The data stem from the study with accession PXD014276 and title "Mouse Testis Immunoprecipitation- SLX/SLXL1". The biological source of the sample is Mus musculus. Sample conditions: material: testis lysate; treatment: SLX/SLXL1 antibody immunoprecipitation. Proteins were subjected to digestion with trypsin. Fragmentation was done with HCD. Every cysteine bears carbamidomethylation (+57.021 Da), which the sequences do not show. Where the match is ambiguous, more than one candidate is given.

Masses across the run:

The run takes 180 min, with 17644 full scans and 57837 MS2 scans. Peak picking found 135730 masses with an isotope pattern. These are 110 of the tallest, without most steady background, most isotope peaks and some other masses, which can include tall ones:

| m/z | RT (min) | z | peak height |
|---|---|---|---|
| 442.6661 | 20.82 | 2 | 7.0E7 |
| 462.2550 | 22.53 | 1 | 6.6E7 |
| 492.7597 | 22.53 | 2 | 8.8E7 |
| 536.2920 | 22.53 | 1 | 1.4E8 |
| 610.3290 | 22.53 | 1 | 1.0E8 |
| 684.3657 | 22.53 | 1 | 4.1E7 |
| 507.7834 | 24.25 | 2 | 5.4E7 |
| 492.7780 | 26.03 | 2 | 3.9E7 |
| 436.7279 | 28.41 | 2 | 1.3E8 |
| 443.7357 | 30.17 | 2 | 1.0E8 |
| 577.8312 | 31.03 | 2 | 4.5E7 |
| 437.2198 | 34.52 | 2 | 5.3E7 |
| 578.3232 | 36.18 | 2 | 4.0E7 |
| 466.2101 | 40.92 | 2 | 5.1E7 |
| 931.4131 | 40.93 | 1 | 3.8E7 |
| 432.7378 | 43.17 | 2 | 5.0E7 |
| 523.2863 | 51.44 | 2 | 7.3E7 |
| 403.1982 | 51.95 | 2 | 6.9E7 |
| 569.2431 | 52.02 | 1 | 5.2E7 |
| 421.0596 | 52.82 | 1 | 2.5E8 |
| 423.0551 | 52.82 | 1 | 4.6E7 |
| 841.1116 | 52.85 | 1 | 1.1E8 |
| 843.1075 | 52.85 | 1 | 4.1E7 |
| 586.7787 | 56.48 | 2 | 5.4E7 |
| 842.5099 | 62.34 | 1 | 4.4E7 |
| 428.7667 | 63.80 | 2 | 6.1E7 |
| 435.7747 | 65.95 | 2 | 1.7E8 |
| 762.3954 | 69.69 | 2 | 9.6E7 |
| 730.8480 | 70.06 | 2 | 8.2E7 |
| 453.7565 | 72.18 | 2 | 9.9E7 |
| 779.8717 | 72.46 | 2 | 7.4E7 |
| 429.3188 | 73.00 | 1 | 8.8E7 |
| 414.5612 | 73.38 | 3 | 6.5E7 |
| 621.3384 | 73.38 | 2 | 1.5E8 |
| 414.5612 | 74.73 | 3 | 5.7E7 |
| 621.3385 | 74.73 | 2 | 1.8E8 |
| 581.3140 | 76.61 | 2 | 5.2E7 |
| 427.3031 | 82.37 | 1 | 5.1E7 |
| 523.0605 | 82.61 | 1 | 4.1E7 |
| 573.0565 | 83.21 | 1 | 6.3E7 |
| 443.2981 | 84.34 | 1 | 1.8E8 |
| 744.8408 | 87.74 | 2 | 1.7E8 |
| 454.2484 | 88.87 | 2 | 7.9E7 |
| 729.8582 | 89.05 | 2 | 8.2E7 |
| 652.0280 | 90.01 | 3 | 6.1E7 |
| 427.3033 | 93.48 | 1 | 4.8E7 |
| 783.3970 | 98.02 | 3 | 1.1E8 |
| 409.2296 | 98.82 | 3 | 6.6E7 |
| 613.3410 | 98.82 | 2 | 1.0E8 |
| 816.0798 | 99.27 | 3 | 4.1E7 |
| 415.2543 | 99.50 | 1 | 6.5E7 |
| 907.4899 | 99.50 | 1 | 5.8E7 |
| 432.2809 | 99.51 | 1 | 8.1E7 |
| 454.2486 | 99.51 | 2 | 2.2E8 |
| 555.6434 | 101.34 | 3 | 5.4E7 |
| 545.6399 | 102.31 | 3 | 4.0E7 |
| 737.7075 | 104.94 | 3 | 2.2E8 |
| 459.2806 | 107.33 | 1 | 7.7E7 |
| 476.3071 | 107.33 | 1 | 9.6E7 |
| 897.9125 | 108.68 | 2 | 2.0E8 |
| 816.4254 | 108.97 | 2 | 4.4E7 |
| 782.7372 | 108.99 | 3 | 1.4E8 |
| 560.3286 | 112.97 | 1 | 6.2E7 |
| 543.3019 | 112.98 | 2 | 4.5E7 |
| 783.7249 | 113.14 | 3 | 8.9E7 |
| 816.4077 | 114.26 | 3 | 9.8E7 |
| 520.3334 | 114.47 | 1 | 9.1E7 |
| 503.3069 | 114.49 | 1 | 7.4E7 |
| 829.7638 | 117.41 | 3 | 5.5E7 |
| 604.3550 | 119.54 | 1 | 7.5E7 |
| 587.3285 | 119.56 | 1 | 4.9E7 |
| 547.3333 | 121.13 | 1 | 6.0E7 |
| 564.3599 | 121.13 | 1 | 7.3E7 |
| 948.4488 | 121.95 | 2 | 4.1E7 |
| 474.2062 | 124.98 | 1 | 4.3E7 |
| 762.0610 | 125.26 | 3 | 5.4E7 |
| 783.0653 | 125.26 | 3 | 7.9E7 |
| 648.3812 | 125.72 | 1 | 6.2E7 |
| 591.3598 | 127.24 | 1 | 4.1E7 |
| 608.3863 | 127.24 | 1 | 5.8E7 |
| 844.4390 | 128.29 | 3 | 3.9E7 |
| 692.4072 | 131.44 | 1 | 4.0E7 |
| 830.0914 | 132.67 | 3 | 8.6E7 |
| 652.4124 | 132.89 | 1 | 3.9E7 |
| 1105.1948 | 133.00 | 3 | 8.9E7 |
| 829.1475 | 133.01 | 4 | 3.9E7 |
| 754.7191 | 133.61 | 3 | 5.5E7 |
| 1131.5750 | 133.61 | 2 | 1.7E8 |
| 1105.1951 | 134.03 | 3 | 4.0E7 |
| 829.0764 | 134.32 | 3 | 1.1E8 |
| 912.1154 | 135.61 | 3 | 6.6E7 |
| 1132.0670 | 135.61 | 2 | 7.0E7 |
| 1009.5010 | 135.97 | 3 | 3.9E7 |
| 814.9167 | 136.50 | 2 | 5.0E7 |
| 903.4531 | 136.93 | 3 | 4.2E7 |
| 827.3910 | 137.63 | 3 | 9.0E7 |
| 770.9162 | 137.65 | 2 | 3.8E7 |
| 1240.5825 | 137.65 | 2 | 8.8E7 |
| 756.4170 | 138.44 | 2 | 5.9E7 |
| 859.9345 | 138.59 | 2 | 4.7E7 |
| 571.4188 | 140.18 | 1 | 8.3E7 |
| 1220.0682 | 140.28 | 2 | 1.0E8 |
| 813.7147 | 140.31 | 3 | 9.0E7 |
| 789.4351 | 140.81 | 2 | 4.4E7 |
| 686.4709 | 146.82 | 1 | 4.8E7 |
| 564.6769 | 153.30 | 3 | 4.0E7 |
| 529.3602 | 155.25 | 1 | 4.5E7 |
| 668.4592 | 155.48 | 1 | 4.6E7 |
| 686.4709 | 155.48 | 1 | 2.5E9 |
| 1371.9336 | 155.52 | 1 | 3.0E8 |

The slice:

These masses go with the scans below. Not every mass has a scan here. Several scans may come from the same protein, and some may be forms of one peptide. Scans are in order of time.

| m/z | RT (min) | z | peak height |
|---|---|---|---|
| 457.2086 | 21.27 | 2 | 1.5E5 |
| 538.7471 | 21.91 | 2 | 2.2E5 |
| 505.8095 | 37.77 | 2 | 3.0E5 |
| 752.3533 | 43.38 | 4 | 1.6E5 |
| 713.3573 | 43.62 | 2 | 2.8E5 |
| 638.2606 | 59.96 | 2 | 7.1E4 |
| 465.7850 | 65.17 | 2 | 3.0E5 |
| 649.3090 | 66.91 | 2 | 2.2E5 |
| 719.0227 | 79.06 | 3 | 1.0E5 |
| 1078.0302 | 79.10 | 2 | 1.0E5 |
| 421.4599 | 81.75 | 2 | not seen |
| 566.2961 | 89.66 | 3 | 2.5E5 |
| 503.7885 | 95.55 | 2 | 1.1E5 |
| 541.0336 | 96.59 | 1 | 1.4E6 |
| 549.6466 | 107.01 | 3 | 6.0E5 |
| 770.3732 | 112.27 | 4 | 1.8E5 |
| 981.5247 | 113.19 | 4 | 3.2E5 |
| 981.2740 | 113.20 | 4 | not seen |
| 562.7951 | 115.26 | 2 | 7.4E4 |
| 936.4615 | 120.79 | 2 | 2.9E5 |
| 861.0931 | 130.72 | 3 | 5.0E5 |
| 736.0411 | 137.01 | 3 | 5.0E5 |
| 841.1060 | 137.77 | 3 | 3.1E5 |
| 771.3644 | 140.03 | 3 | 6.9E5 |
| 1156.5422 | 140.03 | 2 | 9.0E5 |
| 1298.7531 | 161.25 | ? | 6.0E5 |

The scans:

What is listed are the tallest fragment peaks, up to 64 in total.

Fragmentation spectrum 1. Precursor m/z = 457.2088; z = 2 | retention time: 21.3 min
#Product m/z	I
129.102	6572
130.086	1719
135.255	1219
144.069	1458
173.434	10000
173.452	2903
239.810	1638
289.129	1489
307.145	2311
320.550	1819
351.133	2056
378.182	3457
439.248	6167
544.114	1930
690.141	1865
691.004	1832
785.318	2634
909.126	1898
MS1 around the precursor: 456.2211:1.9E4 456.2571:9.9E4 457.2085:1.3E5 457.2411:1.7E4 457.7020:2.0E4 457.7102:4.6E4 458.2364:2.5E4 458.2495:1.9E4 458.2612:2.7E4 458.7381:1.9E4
Identified fragments: y1-H2O 129.102, y1-NH3 130.086, y2 307.145, y3 378.182, y6 785.318
Candidate sequences:
  KDYEACK (0.98)
Protein: BBSome complex member BBS4 (Bbs4, Q8C1Z7)

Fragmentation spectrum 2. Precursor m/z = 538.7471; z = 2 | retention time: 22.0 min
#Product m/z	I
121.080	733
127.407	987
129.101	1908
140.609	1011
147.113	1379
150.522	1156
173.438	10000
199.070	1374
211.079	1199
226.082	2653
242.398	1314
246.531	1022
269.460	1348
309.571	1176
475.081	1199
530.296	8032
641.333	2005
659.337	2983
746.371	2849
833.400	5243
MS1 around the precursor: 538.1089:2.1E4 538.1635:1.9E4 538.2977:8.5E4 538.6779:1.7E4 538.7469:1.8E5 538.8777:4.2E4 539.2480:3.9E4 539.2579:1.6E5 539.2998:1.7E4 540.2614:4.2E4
Identified fragments: y1-H2O 129.101, y1 147.113, b2-H2O 226.082, y5 530.296, y6-H2O 641.333, y6 659.337, y7 746.371, y8 833.400
Candidate sequences:
  ENSSEGPTQK (0.99)
Protein: Sperm-associated antigen 16 protein (Spag16, Q8K450)

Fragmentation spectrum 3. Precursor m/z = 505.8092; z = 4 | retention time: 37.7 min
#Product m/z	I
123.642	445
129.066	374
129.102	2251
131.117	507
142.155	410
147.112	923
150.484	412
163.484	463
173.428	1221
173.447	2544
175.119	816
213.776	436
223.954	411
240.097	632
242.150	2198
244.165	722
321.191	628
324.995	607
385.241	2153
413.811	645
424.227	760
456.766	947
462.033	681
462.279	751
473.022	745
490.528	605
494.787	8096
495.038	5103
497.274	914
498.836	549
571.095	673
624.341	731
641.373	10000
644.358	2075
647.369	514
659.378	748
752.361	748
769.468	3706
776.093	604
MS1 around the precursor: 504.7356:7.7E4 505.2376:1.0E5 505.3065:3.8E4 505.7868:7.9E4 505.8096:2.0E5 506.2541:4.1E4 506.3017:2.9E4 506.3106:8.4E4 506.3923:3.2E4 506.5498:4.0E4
Identified fragments: none
Candidate sequences: no confident match

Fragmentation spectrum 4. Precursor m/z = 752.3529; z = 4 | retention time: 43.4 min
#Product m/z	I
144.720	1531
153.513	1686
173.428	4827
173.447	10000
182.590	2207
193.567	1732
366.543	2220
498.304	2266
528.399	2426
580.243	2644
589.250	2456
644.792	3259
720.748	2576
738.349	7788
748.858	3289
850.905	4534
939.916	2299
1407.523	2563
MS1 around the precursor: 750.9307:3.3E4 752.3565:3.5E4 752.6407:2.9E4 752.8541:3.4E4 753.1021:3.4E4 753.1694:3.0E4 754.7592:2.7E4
Identified fragments: y4 498.304, b11-H2O(2+) 644.792, y12(2+) 738.349, y14(2+) 850.905
Candidate sequences:
  QQSNTCHSHLLPQPQEDQHQDTHLK (0.60)
  something unlisted (0.40)
Protein: Dipeptidase 3 (Dpep3, Q9DA79), if the peptide is right

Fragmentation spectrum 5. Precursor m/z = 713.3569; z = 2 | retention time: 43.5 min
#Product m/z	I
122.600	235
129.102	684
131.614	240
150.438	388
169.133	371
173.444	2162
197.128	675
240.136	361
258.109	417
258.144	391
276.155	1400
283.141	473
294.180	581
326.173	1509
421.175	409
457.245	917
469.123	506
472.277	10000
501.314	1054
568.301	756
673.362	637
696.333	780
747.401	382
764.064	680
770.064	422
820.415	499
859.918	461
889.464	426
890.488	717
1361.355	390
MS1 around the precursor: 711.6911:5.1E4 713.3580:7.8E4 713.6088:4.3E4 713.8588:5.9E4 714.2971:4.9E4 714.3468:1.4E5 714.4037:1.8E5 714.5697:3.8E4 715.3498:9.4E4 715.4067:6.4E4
Identified fragments: y1-H2O 129.102, y2-H2O 258.144, y2 276.155, b8 890.488
Candidate sequences:
  KSALAQYQEMEK (0.60)
  something unlisted (0.40)
Protein: BBSome complex member BBS4 (Bbs4, Q8C1Z7), if the peptide is right

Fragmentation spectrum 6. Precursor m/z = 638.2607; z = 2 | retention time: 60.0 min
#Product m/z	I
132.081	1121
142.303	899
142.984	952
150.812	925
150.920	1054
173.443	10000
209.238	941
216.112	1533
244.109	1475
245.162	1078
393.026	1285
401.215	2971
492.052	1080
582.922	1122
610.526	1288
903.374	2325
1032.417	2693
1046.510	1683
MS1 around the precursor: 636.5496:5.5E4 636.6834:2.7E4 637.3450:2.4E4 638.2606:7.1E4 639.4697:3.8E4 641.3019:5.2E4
Identified fragments: a2 216.112, b2 244.109, y3 401.215, y7 903.374, y8 1032.417
Candidate sequences:
  GWEEEEDPER (0.90)
Protein: U4/U6.U5 tri-snRNP-associated protein 1 (Sart1, Q9Z315)

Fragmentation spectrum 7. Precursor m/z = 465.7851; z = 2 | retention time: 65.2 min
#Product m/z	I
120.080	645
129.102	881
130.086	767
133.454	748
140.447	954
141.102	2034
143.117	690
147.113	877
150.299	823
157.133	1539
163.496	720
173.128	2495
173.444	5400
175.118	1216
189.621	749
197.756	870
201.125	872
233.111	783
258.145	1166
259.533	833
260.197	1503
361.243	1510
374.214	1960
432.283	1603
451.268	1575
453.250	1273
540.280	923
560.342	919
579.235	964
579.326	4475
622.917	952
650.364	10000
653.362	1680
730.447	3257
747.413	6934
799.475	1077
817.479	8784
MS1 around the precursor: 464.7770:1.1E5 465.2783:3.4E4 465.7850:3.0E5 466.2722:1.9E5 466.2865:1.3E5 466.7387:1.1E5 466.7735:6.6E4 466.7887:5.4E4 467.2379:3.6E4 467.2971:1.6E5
Identified fragments: y1-H2O 129.102, y1-NH3 130.086, y1 147.113, a2 173.128, b2 201.125, b3 258.145, y2 260.197, y3 361.243, y4 432.283, y5 560.342, b7-H2O 653.362, y7 730.447, y8-H2O 799.475, y8 817.479
Candidate sequences:
  ISGLQATLK (0.99)
Protein: Sperm-associated antigen 16 protein (Spag16, Q8K450)

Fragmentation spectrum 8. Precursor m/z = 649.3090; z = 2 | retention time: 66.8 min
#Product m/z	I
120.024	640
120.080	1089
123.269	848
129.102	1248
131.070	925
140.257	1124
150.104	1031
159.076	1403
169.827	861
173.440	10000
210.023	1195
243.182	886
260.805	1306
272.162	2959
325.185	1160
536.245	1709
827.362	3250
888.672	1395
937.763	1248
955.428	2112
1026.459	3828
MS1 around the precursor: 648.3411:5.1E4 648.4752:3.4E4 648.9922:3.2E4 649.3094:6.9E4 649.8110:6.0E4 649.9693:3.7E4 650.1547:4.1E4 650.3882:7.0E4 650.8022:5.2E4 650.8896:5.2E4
Identified fragments: y1-H2O 129.102, b2 159.076, b3 272.162, b4-H2O 325.185, y4 536.245, y6 827.362, y7 955.428, y8 1026.459
Candidate sequences:
  SALAQYQEMEK (0.99)
Protein: BBSome complex member BBS4 (Bbs4, Q8C1Z7)

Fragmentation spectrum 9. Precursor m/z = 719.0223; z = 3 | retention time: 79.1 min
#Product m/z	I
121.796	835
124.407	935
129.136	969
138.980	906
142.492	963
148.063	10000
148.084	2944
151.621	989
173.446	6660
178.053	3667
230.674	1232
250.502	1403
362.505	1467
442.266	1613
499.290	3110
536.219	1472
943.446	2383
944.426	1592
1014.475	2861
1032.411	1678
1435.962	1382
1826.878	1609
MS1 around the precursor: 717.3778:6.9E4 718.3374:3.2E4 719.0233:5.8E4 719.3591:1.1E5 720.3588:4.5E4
Identified fragments: y4 442.266, y5 499.290, y9 943.446, y10 1014.475, y18 1826.878
Candidate sequences:
  SLQSQPGTQTLAEAEDGPPTK (0.90)
Protein: Target of EGR1 protein 1 (Toe1, Q9D2E2)

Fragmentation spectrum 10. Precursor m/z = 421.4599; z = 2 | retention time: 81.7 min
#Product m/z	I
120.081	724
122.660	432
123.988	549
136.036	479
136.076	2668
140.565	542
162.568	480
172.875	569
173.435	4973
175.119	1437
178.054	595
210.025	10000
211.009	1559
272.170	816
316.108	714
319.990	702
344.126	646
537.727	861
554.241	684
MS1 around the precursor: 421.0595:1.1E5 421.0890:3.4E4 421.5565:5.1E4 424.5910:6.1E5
Identified fragments: none
Candidate sequences: unidentified

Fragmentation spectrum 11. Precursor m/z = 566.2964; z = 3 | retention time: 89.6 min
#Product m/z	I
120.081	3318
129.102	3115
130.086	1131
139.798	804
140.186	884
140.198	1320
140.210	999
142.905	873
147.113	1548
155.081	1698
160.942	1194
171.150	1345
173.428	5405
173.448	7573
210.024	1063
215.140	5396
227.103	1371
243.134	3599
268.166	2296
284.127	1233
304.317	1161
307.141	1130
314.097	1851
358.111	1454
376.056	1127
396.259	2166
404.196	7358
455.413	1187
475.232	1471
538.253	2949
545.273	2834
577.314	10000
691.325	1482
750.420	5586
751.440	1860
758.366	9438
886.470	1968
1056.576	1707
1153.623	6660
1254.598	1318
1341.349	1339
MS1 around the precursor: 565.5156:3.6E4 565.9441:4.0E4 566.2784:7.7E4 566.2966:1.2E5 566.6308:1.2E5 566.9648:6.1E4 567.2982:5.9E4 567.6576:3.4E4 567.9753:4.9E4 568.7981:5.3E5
Identified fragments: y1-H2O 129.102, y1-NH3 130.086, y1 147.113, int. PG 155.081, a2 215.140, b2 243.134, int. PGI 268.166, y2 307.141, int. PGIK 396.259, y3 404.196, y4 475.232, y10(2+) 577.314, y6 758.366, y7 886.470, y9 1056.576, y10 1153.623
Candidate sequences:
  LEDSVPGIKPWAPCK (0.99)
Protein: NAD(P)(+)--arginine ADP-ribosyltransferase (Art3, E9QNU1)

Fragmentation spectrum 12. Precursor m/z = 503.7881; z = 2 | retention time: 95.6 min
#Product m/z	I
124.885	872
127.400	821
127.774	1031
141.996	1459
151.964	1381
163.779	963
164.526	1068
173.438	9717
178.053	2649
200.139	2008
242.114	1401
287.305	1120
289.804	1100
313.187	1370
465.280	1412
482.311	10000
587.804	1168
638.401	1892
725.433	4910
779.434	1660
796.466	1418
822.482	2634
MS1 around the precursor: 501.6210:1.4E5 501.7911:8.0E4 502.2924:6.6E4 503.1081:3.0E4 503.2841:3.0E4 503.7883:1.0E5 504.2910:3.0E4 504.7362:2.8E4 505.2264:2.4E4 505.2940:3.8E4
Identified fragments: int. PSG 242.114, y4-NH3 465.280, y4 482.311, y6 638.401, y7 725.433, y8 822.482
Candidate sequences:
  [Acetyl]-AAPSGVPPLR (0.90)
Protein: Sperm-associated antigen 16 protein (Spag16, Q8K450)

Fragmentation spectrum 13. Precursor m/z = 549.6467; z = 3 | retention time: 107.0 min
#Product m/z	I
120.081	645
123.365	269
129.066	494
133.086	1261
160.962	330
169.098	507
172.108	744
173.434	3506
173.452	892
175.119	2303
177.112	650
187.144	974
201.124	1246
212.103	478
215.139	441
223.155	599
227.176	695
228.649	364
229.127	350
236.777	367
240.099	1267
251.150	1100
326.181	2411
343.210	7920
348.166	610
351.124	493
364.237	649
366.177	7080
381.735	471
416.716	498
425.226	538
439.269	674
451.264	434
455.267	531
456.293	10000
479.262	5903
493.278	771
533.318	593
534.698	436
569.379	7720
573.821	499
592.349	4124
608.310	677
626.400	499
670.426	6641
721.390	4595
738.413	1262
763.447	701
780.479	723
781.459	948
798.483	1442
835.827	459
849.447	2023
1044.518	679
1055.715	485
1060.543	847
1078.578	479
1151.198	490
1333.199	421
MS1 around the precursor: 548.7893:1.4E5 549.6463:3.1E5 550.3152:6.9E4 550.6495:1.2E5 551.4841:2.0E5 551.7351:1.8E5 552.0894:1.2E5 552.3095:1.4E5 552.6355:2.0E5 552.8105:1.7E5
Identified fragments: int. PA 169.098, y3(2+) 172.108, y1 175.119, int. TI-CO 187.144, a2 201.124, int. TI 215.139, int. IH-CO 223.155, int. IL 227.176, y4(2+) 228.649, y2-NH3 229.127, int. IH 251.150, y3-NH3 326.181, y3 343.210, b3-H2O 348.166, int. IHI 364.237, b3 366.177, b7-NH3(2+) 416.716, b7(2+) 425.226, y4-NH3 439.269, a4 451.264, y8-NH3(2+) 455.267, y4 456.293, b4 479.262, int. HILE 493.278, y5 569.379, b5 592.349, y6 670.426, b6 721.390, y7-H2O 780.479, y7-NH3 781.459, y7 798.483, b7 849.447, b9-H2O 1060.543
Candidate sequences:
  DIHILEQQTILPAR (0.99)
Protein: Sperm-associated antigen 16 protein (Spag16, Q8K450)

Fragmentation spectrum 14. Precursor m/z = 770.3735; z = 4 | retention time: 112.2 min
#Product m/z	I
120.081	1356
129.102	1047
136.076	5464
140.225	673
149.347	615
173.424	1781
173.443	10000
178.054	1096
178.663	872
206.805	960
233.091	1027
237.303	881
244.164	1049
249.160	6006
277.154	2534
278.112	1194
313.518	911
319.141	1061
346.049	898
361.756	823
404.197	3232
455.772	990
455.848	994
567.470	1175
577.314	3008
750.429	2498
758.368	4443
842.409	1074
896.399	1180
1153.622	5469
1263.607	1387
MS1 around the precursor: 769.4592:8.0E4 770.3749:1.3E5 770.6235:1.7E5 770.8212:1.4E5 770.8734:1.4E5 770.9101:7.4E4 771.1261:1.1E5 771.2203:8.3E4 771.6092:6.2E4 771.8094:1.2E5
Compared with scan 11, this peptide measures about 1381.60 Da heavier. Shared peaks include that scan's y3, y6, y10 and y10(2+).
Identified fragments: y1-H2O 129.102, imm(Y) 136.076, a2 249.160, b2 277.154, int. YN 278.112, y3 404.197, y10(2+) 577.314, y6 758.368, y22(3+) 842.409, y10 1153.622
Candidate sequences:
  YLYNPDMDNQKLEDSVPGIKPWAPCK (0.60)
  something unlisted (0.40)
Protein: NAD(P)(+)--arginine ADP-ribosyltransferase (Art3, E9QNU1), if the peptide is right

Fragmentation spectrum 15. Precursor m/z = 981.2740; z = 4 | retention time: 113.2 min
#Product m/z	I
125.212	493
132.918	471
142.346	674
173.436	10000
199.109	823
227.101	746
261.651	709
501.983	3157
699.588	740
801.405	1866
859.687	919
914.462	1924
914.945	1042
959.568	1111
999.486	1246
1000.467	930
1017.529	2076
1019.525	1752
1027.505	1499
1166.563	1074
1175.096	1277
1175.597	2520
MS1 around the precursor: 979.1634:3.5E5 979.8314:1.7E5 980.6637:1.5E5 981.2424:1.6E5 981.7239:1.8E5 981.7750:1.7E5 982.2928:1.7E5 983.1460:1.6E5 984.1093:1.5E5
Identified fragments: y15(2+) 801.405, y17(2+) 914.462, y9 1017.529, y19(2+) 1027.505, y11 1175.597
Candidate sequences:
  ILSGAVGAQLPKPPSLPLEPEPEPTVEASPTEASEQKK (0.60)
  something unlisted (0.40)
Protein: BBSome complex member BBS4 (Bbs4, Q8C1Z7), if the peptide is right

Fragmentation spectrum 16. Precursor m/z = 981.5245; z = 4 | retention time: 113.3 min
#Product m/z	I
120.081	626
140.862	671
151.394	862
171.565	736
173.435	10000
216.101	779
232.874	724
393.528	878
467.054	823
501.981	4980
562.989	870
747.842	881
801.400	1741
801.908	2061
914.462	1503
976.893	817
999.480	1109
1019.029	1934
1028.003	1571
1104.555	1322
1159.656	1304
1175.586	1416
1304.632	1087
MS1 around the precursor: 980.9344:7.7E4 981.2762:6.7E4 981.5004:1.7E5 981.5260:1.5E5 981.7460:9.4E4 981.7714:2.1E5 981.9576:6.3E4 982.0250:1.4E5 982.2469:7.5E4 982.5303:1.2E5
Identified fragments: y15(2+) 801.400, y15(2+) 13C 801.908, y17(2+) 914.462, y10 1104.555, y11 1175.586, y12 1304.632
Candidate sequences:
  ILSGAVGAQLPKPPSLPLEPEPEPTVEASPTEASEQKK via the M+1 peak (0.60)
  something unlisted (0.40)
Protein: BBSome complex member BBS4 (Bbs4, Q8C1Z7), if the peptide is right

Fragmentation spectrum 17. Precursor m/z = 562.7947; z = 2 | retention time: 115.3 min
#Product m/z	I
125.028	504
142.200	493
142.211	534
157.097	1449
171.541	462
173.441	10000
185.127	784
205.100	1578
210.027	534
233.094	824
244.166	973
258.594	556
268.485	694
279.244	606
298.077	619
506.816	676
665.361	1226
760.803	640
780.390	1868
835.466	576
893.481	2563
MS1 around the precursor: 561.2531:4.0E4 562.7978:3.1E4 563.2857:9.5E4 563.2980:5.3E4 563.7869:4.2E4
Identified fragments: b2 185.127, y2 244.166
Candidate sequences:
  LAAMEFAFPK (0.50)
  something unlisted (0.50)
Protein: Breast cancer type 2 susceptibility protein homolog (Brca2, P97929), if the peptide is right

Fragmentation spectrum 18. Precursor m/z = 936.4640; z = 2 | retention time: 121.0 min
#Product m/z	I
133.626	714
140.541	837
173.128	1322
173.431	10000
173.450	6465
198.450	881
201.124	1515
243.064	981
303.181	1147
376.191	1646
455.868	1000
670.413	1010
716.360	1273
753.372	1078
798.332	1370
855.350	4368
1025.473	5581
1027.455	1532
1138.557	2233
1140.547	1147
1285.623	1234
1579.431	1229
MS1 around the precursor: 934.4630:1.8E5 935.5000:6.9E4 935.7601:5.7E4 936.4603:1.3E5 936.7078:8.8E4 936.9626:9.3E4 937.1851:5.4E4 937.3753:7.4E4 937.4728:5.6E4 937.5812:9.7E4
Identified fragments: a2 173.128, b2 201.124, y4 376.191, b7-H2O 716.360, y8 798.332, y9 855.350, y11 1025.473, y12 1138.557, y13 1285.623
Candidate sequences:
  TVIGSEFIGIGGSYDGSGR (0.90)
Protein: Dipeptidase 3 (Dpep3, Q9DA79)

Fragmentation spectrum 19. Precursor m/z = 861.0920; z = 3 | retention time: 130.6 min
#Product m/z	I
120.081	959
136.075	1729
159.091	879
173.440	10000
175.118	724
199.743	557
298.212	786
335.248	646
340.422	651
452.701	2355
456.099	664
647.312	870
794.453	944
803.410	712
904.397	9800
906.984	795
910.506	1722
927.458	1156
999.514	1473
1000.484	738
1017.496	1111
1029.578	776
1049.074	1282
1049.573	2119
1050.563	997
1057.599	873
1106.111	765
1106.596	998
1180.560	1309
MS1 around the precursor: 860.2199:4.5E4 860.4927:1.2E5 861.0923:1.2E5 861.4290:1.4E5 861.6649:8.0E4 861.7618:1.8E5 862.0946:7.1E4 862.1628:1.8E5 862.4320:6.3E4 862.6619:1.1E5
Identified fragments: imm(F) 120.081, imm(Y) 136.075, imm(W) 159.091, y1 175.118, y7(2+) 452.701, y5 647.312, y7 904.397, b9 910.506, y8 1017.496, b10 1057.599, y9 1180.560
Candidate sequences:
  LRDGLVGAQFWSAYIPCQTQDR (0.90)
Protein: Dipeptidase 3 (Dpep3, Q9DA79)

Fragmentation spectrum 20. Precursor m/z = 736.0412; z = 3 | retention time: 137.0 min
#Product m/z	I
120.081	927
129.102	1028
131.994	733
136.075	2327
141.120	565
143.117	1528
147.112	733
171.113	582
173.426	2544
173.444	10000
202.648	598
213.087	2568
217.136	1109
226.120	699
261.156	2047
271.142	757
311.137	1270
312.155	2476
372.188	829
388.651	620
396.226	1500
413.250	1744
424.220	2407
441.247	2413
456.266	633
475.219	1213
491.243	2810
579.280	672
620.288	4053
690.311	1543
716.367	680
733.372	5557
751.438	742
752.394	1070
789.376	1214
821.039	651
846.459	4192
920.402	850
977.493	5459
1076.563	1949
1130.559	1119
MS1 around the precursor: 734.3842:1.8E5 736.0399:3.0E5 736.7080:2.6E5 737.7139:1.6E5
Identified fragments: y1-H2O 129.102, imm(Y) 136.075, a2 143.117, y1 147.112, b2 171.113, int. PD 213.087, y2 261.156, int. GNV 271.142, int. VPD 312.155, y3-H2O 372.188, a5 413.250, b5-NH3 424.220, b5 441.247, int. PDVY 475.219, y4 491.243, y5 620.288, int. PDVYSQ 690.311, y6 733.372, b8 752.394, y7 846.459, y8 977.493, y9 1076.563, b11 1130.559
Candidate sequences:
  GLGNVPDVYSQVMLLETENK (0.99)
Protein: Sperm-associated antigen 16 protein (Spag16, Q8K450)

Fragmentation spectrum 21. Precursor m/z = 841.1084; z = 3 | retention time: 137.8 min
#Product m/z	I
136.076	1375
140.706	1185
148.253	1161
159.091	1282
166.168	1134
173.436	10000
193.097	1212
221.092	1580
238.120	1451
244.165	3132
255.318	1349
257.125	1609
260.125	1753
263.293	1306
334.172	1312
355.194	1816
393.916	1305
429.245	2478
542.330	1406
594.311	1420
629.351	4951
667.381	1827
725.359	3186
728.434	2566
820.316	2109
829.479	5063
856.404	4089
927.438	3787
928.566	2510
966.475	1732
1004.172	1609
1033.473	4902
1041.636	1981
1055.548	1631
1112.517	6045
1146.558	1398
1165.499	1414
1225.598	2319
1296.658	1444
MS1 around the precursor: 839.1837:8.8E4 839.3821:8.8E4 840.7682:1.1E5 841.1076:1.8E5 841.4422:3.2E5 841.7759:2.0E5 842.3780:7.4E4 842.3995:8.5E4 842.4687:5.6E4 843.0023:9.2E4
Identified fragments: imm(Y) 136.076, int. GQA 257.125, b3 260.125, y7 725.359, y8 856.404, y9 927.438, y11 1112.517, y12 1225.598
Candidate sequences:
  SATLQQPLGSIQALGQAMSSAAAYR via the M+1 peak (0.90)
Protein: BBSome complex member BBS4 (Bbs4, Q8C1Z7)

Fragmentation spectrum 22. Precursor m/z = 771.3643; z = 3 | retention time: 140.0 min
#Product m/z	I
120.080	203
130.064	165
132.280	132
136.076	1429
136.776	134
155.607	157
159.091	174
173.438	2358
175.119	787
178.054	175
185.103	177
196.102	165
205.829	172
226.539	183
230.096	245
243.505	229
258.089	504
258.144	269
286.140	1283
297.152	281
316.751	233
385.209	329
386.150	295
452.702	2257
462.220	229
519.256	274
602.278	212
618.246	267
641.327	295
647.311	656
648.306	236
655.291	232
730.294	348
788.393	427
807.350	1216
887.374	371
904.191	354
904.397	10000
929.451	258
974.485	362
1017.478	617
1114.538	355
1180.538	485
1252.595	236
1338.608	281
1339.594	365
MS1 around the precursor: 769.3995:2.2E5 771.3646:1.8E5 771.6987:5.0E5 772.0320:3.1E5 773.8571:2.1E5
Compared with scan 19, the neutral mass is about 269.18 Da lighter. Shared peaks include scan 19's y1, y5, y7, y7(2+), y8 and y9. Shifted by that mass: that scan's b9 to 641.327 (b7 here).
Identified fragments: imm(F) 120.080, imm(Y) 136.076, imm(W) 159.091, y1 175.119, int. PC-CO 230.096, int. PC 258.089, a3 258.144, b3 286.140, b4 385.209, int. PCQ 386.150, y7(2+) 452.702, y4 519.256, b7 641.327, y5 647.311, b8 788.393, y6 807.350, y7-NH3 887.374, y7 904.397, b9 974.485, y8 1017.478, b11-H2O 1114.538, y9 1180.538, y11 1338.608
Candidate sequences:
  DGLVGAQFWSAYIPCQTQDR (0.99)
Protein: Dipeptidase 3 (Dpep3, Q9DA79)

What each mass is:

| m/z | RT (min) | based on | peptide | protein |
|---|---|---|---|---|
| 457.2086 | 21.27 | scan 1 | KDYEACK | Bbs4 |
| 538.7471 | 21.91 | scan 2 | ENSSEGPTQK | Spag16 |
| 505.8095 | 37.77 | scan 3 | unknown | - |
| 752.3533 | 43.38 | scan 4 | QQSNTCHSHLLPQPQEDQHQDTHLK (uncertain) | Dpep3, if the peptide is right |
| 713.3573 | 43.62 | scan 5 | KSALAQYQEMEK (uncertain) | Bbs4, if the peptide is right |
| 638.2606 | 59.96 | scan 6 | GWEEEEDPER | Sart1 |
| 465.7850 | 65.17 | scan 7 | ISGLQATLK | Spag16 |
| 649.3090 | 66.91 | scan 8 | SALAQYQEMEK | Bbs4 |
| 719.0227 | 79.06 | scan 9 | SLQSQPGTQTLAEAEDGPPTK | Toe1 |
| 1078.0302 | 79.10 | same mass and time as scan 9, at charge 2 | SLQSQPGTQTLAEAEDGPPTK | Toe1 |
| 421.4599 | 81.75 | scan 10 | unknown | - |
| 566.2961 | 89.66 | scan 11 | LEDSVPGIKPWAPCK | Art3 |
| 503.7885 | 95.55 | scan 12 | [Acetyl]-AAPSGVPPLR | Spag16 |
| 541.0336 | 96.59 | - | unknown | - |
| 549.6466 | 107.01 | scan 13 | DIHILEQQTILPAR | Spag16 |
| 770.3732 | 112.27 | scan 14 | YLYNPDMDNQKLEDSVPGIKPWAPCK (uncertain) | Art3, if the peptide is right |
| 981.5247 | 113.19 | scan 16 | ILSGAVGAQLPKPPSLPLEPEPEPTVEASPTEASEQKK via the M+1 peak (uncertain) | Bbs4, if the peptide is right |
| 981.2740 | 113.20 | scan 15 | ILSGAVGAQLPKPPSLPLEPEPEPTVEASPTEASEQKK (uncertain) | Bbs4, if the peptide is right |
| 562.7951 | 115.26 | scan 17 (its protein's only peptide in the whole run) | LAAMEFAFPK (only a guess) | Brca2, if the peptide is right (rests on one peptide) |
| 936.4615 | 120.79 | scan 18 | TVIGSEFIGIGGSYDGSGR | Dpep3 |
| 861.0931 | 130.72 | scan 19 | LRDGLVGAQFWSAYIPCQTQDR | Dpep3 |
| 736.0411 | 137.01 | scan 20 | GLGNVPDVYSQVMLLETENK | Spag16 |
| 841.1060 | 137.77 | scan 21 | SATLQQPLGSIQALGQAMSSAAAYR via the M+1 peak | Bbs4 |
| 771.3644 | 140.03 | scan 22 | DGLVGAQFWSAYIPCQTQDR | Dpep3 |
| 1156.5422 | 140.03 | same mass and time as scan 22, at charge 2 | DGLVGAQFWSAYIPCQTQDR | Dpep3 |
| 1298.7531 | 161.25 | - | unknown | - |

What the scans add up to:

- Scans 1, 8 and 21: 3 peptides of BBSome complex member BBS4 (Bbs4, Q8C1Z7). These scans cover residues 46-52, 390-400 and 455-479 of its 520 residues. Scans 5, 15 and 16 may belong here too.
- Scans 2, 7, 12, 13 and 20: 5 peptides of Sperm-associated antigen 16 protein (Spag16, Q8K450). These scans cover residues 2-11, 83-96, 140-159, 249-257 and 293-302 of its 639 residues.
- Scans 18, 19 and 22: 3 peptides of Dipeptidase 3 (Dpep3, Q9DA79). These scans cover residues 127-148 and 344-362 of its 493 residues. Scan 4 may belong here too.